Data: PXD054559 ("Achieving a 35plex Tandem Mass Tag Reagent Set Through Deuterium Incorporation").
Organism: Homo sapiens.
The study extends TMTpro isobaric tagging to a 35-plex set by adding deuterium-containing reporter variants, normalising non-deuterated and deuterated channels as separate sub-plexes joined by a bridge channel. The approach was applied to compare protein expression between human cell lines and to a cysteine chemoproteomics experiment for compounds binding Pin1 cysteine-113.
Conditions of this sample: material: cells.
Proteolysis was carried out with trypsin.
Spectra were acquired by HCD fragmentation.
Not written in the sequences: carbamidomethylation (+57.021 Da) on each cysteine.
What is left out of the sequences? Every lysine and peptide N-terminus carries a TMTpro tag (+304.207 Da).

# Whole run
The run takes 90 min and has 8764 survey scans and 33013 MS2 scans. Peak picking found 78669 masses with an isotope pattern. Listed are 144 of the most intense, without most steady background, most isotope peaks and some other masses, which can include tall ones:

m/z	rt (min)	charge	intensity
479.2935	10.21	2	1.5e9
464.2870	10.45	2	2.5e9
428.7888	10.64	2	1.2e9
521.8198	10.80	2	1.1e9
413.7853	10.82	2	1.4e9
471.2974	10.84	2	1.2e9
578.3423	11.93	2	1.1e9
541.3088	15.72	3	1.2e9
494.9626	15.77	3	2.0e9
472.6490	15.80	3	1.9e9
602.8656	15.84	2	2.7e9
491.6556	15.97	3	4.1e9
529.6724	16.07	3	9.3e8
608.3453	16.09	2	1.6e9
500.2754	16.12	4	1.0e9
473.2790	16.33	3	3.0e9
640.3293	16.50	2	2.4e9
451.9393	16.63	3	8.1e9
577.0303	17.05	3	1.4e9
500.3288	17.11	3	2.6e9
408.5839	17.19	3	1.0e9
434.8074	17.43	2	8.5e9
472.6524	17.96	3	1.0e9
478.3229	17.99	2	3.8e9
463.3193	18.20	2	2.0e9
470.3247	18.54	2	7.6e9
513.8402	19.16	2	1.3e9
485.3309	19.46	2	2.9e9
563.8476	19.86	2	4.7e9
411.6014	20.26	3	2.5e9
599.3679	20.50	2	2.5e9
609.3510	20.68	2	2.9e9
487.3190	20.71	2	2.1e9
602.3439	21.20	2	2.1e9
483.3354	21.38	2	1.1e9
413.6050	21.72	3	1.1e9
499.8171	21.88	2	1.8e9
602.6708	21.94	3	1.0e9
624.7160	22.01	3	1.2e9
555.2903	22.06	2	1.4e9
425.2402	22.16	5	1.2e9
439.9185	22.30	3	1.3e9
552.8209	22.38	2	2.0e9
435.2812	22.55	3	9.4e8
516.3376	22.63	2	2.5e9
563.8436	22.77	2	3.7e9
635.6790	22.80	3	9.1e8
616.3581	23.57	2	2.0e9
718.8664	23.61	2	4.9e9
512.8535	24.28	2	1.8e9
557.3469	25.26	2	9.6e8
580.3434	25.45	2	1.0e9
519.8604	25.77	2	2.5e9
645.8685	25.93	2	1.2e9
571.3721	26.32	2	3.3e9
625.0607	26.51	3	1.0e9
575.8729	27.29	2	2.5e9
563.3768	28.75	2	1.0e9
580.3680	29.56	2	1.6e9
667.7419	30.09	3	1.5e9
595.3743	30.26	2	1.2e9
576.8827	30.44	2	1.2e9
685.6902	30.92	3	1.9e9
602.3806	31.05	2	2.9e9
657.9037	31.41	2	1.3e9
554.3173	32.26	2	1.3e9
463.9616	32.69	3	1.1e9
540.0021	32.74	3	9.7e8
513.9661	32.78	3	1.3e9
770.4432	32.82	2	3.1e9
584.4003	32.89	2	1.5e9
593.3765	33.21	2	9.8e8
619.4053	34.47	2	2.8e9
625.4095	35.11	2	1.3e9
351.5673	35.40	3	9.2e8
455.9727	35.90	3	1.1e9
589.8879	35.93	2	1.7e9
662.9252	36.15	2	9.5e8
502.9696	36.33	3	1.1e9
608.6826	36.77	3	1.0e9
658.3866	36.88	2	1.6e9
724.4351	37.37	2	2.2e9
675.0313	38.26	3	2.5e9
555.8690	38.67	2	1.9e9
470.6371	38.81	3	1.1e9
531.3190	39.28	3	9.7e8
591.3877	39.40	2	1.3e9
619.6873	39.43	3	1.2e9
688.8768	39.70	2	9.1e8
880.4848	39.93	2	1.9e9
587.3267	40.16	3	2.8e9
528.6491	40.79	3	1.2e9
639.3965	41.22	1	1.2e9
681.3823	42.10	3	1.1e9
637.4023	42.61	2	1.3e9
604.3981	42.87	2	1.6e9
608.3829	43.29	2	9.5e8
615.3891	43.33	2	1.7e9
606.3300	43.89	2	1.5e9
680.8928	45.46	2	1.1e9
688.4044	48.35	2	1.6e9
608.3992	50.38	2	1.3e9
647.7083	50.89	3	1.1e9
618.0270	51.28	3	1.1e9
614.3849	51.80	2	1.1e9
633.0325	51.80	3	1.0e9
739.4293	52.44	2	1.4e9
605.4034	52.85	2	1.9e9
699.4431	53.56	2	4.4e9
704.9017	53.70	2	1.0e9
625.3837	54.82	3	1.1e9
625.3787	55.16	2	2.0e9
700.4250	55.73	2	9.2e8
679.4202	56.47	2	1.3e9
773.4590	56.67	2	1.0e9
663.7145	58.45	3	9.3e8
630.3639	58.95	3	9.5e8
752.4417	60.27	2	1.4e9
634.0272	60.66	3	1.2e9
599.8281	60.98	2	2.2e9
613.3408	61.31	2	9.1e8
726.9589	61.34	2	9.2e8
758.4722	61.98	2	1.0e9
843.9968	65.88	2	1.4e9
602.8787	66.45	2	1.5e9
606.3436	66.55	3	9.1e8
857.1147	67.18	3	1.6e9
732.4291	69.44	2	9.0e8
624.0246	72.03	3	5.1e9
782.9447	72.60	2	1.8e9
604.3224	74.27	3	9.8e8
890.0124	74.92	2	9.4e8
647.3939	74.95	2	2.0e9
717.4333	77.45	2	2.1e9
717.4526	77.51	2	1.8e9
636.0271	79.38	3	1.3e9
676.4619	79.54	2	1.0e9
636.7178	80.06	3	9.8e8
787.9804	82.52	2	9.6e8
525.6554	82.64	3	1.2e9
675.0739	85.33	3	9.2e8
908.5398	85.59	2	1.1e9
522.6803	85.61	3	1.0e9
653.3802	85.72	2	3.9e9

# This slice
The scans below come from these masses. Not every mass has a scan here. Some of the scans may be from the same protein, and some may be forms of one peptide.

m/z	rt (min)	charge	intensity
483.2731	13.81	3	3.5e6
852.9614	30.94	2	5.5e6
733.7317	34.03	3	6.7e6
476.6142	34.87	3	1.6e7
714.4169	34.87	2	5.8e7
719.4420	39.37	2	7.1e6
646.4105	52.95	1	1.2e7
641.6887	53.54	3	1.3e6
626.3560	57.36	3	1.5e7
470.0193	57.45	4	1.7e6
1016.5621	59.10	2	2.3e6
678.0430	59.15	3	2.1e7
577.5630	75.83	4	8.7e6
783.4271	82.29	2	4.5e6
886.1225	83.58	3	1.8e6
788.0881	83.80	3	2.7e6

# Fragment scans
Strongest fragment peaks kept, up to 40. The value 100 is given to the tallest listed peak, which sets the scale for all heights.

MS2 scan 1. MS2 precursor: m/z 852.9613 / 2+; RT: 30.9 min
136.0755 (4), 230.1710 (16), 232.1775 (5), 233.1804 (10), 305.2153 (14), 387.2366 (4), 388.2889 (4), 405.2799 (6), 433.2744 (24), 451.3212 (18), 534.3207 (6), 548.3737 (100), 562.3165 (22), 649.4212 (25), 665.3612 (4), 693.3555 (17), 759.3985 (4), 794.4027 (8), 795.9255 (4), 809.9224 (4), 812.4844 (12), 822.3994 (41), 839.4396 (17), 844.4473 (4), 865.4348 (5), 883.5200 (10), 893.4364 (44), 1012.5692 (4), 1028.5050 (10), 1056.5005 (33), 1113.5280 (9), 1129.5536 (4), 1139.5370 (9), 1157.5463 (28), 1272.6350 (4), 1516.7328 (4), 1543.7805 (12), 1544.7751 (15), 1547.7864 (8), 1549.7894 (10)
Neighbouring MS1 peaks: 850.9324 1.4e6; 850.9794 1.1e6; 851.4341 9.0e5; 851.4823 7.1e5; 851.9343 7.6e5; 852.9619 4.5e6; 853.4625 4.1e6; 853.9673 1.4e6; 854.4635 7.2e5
Fragment assignments: {"451.3212": "y1+ +K", "548.3737": "y2+ +P", "649.4212": "y3+ +T", "812.4844": "y4+ +Y", "883.5200": "y5+ +A", "1012.5692": "y6+ +E", "433.2744": "b1+ +Q", "562.3165": "b2+ +E", "693.3555": "b3+ +M", "822.3994": "b4+ +E", "893.4364": "b5+ +A", "1056.5005": "b6+ +Y", "1157.5463": "b7+ +T", "1139.5370": "b7-H2O+", "405.2799": "a1+", "534.3207": "a2+", "665.3612": "a3+", "794.4027": "a4+", "1028.5050": "a6+", "1129.5536": "a7+", "844.4473": "parent-NH3++", "136.0755": "imm. Y", "305.2153": "tag ion"}
Match: QEMEAYTPK (confidence 0.99)

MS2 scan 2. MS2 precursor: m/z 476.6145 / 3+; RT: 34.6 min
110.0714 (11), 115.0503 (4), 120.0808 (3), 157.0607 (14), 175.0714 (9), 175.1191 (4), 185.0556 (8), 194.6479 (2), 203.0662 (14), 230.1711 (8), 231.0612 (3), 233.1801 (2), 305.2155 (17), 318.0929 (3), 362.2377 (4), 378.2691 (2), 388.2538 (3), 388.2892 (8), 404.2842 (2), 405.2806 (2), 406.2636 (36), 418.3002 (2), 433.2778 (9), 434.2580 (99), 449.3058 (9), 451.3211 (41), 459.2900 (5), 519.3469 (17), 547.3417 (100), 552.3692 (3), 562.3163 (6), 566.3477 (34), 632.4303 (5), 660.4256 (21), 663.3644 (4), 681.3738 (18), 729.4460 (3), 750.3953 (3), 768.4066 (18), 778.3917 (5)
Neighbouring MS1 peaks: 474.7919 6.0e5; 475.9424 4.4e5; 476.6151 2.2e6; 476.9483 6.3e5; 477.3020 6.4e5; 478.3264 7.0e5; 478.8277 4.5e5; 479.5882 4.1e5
Fragment assignments: {"451.3211": "y1+ +K", "566.3477": "y2+ +D", "681.3738": "y3+ +D", "768.4066": "y4+ +S", "434.2580": "b1+ +E", "547.3417": "b2+ +I", "660.4256": "b3+ +L", "663.3644": "y3-H2O+", "750.3953": "y4-H2O+", "729.4460": "b4-H2O+", "406.2636": "a1+", "519.3469": "a2+", "632.4303": "a3+", "175.0714": "int(SD-CO)", "185.0556": "int(SD-H2O)", "203.0662": "int(SD)", "231.0612": "int(DD)", "318.0929": "int(SDD)", "305.2155": "tag ion"}
Match: EILSDDK (confidence 0.99)

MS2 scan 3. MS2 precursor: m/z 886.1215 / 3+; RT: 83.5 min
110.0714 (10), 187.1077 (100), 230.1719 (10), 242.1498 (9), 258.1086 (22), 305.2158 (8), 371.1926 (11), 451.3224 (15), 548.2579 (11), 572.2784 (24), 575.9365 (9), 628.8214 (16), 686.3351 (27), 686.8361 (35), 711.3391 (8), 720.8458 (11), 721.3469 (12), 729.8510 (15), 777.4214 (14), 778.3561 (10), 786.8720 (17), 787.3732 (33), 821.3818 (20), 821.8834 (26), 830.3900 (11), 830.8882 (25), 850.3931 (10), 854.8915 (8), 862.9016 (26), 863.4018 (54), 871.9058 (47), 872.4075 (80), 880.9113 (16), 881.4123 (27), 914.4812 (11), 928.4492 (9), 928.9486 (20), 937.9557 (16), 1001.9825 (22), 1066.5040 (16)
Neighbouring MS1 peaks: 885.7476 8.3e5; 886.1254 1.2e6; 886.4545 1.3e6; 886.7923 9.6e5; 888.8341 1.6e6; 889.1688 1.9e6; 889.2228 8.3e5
Fragment assignments: {"187.1077": "y2+ +PA", "777.4214": "b5+", "914.4812": "b6+ +H", "572.2784": "b8++ +ND", "628.8214": "b9++ +I", "686.3351": "b10++ +D", "729.8510": "b11++ +S", "786.8720": "b12++ +N", "830.3900": "b13++ +S", "880.9113": "b14++ +T", "720.8458": "b11-H2O++", "778.3561": "b12-NH3++", "821.3818": "b13-H2O++", "871.9058": "b14-H2O++", "928.4492": "b15-H2O++", "928.9486": "b15-NH3++", "242.1498": "int(IQ)", "258.1086": "int(QE)", "371.1926": "int(IQE)", "110.0714": "imm. H", "305.2158": "tag ion", "686.8361": "b10++ isotope", "721.3469": "b11-H2O++ isotope", "821.8834": "b13-H2O++ isotope", "872.4075": "b14-H2O++ isotope", "881.4123": "b14++ isotope"}
Match: NGPGFHNDIDSNSTIQEILIPA (confidence 0.90)

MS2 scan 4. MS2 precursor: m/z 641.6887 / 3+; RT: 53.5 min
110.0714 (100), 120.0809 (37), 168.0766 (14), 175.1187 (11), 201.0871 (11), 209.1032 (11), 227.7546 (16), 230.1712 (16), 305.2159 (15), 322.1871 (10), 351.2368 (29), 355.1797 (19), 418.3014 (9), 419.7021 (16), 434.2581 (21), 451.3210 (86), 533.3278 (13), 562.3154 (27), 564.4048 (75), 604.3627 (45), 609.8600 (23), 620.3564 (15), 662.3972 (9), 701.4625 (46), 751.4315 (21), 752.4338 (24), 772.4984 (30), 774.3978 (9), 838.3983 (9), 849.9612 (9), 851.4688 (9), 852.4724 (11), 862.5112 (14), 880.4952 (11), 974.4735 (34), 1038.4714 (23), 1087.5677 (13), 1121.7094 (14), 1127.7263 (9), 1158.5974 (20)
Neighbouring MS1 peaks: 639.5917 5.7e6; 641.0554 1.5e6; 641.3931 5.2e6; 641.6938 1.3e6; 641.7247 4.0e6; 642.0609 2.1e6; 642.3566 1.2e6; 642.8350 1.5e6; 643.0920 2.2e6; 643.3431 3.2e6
Fragment assignments: {"451.3210": "y1+ +K", "564.4048": "y2+ +L", "701.4625": "y3+ +H", "351.2368": "y3++", "772.4984": "y4+ +A", "434.2581": "b1+ +E", "562.3154": "b2+ +Q", "838.3983": "b4+ +M(+15.99)E", "1038.4714": "b6+ +AE", "774.3978": "b4-CH4SO+", "974.4735": "b6-CH4SO+", "1087.5677": "b7-CH4SO+", "1158.5974": "b8-CH4SO+", "620.3564": "parent-CH4SO+++", "201.0871": "int(EA)", "209.1032": "int(AH)", "322.1871": "int(IAH)", "110.0714": "imm. H", "305.2159": "tag ion"}
Match: EQM(+15.99)EAEIAHLK (confidence 0.99)

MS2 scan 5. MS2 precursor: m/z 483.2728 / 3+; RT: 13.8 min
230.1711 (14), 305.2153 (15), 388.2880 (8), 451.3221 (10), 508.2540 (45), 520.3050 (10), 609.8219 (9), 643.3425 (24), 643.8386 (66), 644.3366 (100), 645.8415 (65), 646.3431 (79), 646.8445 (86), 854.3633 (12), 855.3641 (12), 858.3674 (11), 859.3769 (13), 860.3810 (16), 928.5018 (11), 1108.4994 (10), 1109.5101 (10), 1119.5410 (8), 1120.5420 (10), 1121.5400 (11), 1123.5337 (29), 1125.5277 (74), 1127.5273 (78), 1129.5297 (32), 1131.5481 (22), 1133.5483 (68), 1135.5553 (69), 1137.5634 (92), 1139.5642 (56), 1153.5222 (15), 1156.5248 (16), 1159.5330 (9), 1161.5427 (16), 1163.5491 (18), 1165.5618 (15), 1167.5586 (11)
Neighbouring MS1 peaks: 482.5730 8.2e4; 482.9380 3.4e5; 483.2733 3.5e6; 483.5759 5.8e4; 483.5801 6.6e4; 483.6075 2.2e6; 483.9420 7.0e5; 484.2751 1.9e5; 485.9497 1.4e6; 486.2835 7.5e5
Fragment assignments: -
Match: not identified

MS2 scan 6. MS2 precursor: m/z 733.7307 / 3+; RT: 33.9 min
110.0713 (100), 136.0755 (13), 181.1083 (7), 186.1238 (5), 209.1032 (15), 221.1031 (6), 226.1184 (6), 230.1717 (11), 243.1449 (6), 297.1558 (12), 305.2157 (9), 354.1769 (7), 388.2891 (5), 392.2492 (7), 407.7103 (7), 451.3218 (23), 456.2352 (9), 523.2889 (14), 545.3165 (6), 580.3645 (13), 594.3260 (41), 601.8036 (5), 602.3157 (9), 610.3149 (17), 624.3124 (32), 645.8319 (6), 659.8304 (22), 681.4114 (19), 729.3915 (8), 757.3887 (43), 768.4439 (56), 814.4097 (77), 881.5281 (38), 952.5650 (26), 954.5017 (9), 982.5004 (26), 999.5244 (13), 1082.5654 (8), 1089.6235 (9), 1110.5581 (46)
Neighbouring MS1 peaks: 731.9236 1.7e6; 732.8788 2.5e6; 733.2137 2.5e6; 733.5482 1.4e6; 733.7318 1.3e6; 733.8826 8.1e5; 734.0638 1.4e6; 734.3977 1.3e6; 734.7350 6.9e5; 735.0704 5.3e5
Fragment assignments: {"451.3218": "y1+ +K", "580.3645": "y2+ +E", "681.4114": "y3+ +T", "768.4439": "y4+ +S", "881.5281": "y5+ +I", "952.5650": "y6+ +A", "1089.6235": "y7+ +H", "545.3165": "y7++", "392.2492": "b1+ +S", "523.2889": "b2+ +M", "594.3260": "b3+ +A", "757.3887": "b4+ +Y", "814.4097": "b5+ +G", "982.5004": "b7+ +PA", "1110.5581": "b8+ +Q", "624.3124": "b9++ +H", "659.8304": "b10++ +A", "729.3915": "a4+", "954.5017": "a7+", "1082.5654": "a8+", "181.1083": "int(HA-CO)", "209.1032": "int(HA)", "226.1184": "int(GPA)", "297.1558": "int(PAQ)", "354.1769": "int(GPAQ)", "110.0713": "imm. H", "136.0755": "imm. Y", "305.2157": "tag ion"}
Match: SMAYGPAQHAISTEK (confidence 0.99)

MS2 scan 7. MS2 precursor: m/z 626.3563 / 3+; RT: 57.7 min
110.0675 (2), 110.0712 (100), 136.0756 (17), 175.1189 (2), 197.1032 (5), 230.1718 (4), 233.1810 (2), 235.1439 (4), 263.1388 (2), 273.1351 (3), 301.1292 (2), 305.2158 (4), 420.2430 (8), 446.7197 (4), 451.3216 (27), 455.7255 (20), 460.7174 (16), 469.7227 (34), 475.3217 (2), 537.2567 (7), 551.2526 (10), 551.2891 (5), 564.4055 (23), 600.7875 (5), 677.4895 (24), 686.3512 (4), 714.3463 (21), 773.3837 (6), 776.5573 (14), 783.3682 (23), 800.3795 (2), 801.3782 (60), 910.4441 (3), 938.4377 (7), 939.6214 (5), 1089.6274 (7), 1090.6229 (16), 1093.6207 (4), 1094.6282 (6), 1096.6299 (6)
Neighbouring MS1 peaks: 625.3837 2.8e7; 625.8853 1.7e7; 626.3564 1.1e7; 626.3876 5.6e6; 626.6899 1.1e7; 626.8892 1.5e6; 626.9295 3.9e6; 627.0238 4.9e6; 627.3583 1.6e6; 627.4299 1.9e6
Fragment assignments: {"451.3216": "y1+ +K", "564.4055": "y2+ +L", "677.4895": "y3+ +L", "776.5573": "y4+ +V", "939.6214": "y5+ +Y", "420.2430": "b1+ +D", "714.3463": "b3+ +MY", "801.3782": "b4+ +S", "938.4377": "b5+ +H", "469.7227": "b5++", "551.2526": "b6++ +Y", "600.7875": "b7++ +V", "783.3682": "b4-H2O+", "460.7174": "b5-H2O++", "686.3512": "a3+", "773.3837": "a4+", "910.4441": "a5+", "235.1439": "int(YV-CO)", "263.1388": "int(YV)", "273.1351": "int(HY-CO)", "301.1292": "int(HY)", "110.0712": "imm. H", "136.0756": "imm. Y", "305.2158": "tag ion"}
Match: DMYSHYVLLK (confidence 0.99)

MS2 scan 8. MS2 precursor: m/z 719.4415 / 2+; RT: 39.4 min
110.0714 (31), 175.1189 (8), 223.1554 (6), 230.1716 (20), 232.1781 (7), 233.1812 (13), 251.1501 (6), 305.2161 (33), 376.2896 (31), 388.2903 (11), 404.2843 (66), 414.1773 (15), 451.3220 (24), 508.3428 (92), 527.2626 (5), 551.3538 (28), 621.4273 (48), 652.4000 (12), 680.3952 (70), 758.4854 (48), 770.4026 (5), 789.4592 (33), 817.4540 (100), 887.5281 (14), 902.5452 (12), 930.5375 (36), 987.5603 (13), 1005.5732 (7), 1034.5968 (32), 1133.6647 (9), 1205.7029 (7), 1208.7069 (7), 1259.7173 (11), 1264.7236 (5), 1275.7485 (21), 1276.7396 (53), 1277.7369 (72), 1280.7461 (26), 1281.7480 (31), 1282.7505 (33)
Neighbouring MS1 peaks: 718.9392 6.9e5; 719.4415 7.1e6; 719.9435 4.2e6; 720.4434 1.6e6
Fragment assignments: {"451.3220": "y1+ +K", "508.3428": "y2+ +G", "621.4273": "y3+ +I", "758.4854": "y4+ +H", "887.5281": "y5+ +E", "1034.5968": "y6+ +F", "404.2843": "b1+ +V", "551.3538": "b2+ +F", "680.3952": "b3+ +E", "817.4540": "b4+ +H", "930.5375": "b5+ +I", "987.5603": "b6+ +G", "376.2896": "a1+", "652.4000": "a3+", "789.4592": "a4+", "902.5452": "a5+", "223.1554": "int(HI-CO)", "251.1501": "int(HI)", "414.1773": "int(FEH)", "527.2626": "int(FEHI)", "110.0714": "imm. H", "305.2161": "tag ion"}
Match: VFEHIGK (confidence 0.99)

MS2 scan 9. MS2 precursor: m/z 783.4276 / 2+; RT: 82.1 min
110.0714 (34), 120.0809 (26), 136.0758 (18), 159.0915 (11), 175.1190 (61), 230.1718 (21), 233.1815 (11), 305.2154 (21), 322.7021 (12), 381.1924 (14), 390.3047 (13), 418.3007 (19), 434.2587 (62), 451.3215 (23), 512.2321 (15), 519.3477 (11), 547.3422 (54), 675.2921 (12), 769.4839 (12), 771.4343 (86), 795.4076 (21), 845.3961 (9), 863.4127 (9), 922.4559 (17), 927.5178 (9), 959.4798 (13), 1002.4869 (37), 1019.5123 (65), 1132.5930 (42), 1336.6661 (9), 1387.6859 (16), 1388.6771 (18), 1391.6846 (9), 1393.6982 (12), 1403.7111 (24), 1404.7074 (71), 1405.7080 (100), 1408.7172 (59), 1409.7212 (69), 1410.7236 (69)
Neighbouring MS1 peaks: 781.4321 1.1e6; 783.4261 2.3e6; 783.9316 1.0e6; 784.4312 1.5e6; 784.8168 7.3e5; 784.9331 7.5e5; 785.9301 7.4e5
Fragment assignments: {"175.1190": "y1+ +R", "922.4559": "y7+", "1019.5123": "y8+ +P", "1132.5930": "y9+ +L", "434.2587": "b1+ +E", "547.3422": "b2+ +L", "927.5178": "b5+ +PPW", "1002.4869": "y8-NH3+", "519.3477": "a2+", "381.1924": "int(PPW)", "512.2321": "int(PPWM)", "675.2921": "int(PPWMY)", "136.0758": "imm. Y", "159.0915": "imm. W", "305.2154": "tag ion"}
Match: ELPPWMYGLR (confidence 0.99)

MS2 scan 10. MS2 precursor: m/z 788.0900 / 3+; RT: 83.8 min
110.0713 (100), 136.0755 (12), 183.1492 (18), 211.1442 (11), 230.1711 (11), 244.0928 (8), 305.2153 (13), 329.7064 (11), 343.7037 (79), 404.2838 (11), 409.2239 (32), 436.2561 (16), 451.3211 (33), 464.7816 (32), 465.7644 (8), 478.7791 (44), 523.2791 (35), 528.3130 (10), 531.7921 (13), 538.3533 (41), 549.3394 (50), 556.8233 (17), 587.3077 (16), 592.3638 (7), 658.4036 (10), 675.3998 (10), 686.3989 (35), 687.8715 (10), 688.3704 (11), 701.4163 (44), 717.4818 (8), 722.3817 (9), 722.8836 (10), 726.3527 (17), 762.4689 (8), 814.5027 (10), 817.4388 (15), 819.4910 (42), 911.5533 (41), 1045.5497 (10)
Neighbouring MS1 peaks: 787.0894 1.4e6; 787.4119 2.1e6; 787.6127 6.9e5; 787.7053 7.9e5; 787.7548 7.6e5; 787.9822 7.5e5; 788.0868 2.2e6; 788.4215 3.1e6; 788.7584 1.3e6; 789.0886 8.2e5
Fragment assignments: {"451.3211": "y1+ +K", "538.3533": "y2+ +S", "701.4163": "y3+ +Y", "814.5027": "y4+ +L", "911.5533": "y5+ +P", "436.2561": "b1+ +M", "549.3394": "b2+ +L", "686.3989": "b3+ +H", "343.7037": "b3++", "817.4388": "b4+ +M", "409.2239": "b4++", "465.7644": "b5++ +I", "1045.5497": "b6+ +D", "523.2791": "b6++", "587.3077": "b7++ +Q", "726.3527": "b9++ +YD", "658.4036": "a3+", "183.1492": "int(PL-CO)", "211.1442": "int(PL)", "244.0928": "int(DQ)", "110.0713": "imm. H", "136.0755": "imm. Y", "305.2153": "tag ion"}
Match: MLHMIDQYDPLYSK (confidence 0.99)

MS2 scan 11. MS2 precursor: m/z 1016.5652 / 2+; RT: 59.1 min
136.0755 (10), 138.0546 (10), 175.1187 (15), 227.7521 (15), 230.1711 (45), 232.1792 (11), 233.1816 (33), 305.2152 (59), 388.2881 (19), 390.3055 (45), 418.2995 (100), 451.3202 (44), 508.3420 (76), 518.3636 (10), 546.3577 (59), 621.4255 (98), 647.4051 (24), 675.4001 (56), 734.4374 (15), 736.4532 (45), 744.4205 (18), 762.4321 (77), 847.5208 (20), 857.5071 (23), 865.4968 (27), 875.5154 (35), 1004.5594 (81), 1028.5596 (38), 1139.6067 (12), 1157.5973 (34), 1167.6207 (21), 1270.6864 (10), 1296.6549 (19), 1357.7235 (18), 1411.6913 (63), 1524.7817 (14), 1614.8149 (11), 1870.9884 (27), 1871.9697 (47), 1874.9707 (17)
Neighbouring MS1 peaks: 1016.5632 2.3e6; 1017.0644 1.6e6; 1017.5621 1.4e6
Fragment assignments: {"451.3202": "y1+ +K", "508.3420": "y2+ +G", "621.4255": "y3+ +L", "736.4532": "y4+ +D", "865.4968": "y5+ +E", "1028.5596": "y6+ +Y", "1157.5973": "y7+ +E", "1270.6864": "y8+ +I", "1357.7235": "y9+ +S", "1614.8149": "y11+ +QE", "418.2995": "b1+ +L", "546.3577": "b2+ +Q", "675.4001": "b3+ +E", "762.4321": "b4+ +S", "875.5154": "b5+ +I", "1004.5594": "b6+ +E", "1167.6207": "b7+ +Y", "1296.6549": "b8+ +E", "1411.6913": "b9+ +D", "1524.7817": "b10+ +L", "744.4205": "b4-H2O+", "857.5071": "b5-H2O+", "390.3055": "a1+", "518.3636": "a2+", "647.4051": "a3+", "734.4374": "a4+", "847.5208": "a5+", "136.0755": "imm. Y", "305.2152": "tag ion"}
Match: LQESIEYEDLGK (confidence 0.99)

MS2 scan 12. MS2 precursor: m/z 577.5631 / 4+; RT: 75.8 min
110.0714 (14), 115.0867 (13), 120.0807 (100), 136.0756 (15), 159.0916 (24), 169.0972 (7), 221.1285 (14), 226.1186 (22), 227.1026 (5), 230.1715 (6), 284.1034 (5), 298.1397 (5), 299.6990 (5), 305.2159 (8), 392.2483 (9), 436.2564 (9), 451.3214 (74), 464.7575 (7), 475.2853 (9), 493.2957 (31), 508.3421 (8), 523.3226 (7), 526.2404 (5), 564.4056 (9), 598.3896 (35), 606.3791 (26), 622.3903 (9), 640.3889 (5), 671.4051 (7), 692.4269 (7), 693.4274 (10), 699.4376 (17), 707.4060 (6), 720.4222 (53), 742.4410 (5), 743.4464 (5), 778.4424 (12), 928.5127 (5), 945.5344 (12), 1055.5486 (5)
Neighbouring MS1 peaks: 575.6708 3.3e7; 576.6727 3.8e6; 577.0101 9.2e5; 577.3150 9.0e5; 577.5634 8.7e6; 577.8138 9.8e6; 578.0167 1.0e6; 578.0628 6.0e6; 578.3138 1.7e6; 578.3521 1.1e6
Fragment assignments: {"451.3214": "y1+ +K", "598.3896": "y2+ +F", "299.6990": "y2++", "699.4376": "y3+ +T", "392.2483": "b1+ +S", "493.2957": "b2+ +T", "606.3791": "b3+ +L", "720.4222": "b4+ +N", "945.5344": "b6+ +PQ", "475.2853": "b2-H2O+", "928.5127": "b6-NH3+", "692.4269": "a4+", "226.1186": "int(PQ)", "526.2404": "int(NPQW)", "120.0807": "imm. F", "159.0916": "imm. W", "305.2159": "tag ion"}
Match: STLNPQWNESFTFK (confidence 0.99)

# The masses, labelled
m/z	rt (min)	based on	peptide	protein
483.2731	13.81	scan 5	no label	-
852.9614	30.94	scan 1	QEMEAYTPK	GTF2H1
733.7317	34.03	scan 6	SMAYGPAQHAISTEK	PHPT1
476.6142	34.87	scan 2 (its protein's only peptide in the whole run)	EILSDDK	CLASP1 (or a close relative) (rests on one peptide)
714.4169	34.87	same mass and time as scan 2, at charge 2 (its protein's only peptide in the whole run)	EILSDDK	CLASP1 (or a close relative) (rests on one peptide)
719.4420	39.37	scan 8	VFEHIGK	CAT
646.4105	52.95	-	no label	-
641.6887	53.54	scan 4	EQM(+15.99)EAEIAHLK	KTN1
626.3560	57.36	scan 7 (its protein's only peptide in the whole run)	DMYSHYVLLK	MID1IP1 (rests on one peptide)
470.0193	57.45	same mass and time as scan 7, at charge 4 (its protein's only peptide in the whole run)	DMYSHYVLLK	MID1IP1 (rests on one peptide)
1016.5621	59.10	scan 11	LQESIEYEDLGK	GTF2H1
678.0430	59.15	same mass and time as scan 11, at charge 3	LQESIEYEDLGK	GTF2H1
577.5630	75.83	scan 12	STLNPQWNESFTFK	PRKCA
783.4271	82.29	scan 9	ELPPWMYGLR	LRRC8C
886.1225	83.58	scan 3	NGPGFHNDIDSNSTIQEILIPA	FUBP3
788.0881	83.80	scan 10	MLHMIDQYDPLYSK	LRRC8C

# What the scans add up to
- Scans 1 and 11: 2 peptides of General transcription factor IIH subunit 1 (GTF2H1, P32780). These scans cover residues 354-365 and 409-417 of its 548 residues.
- Scans 9 and 10: 2 peptides of Volume-regulated anion channel subunit LRRC8C (LRRC8C, Q8TDW0). These scans cover residues 373-386 and 505-514 of its 803 residues.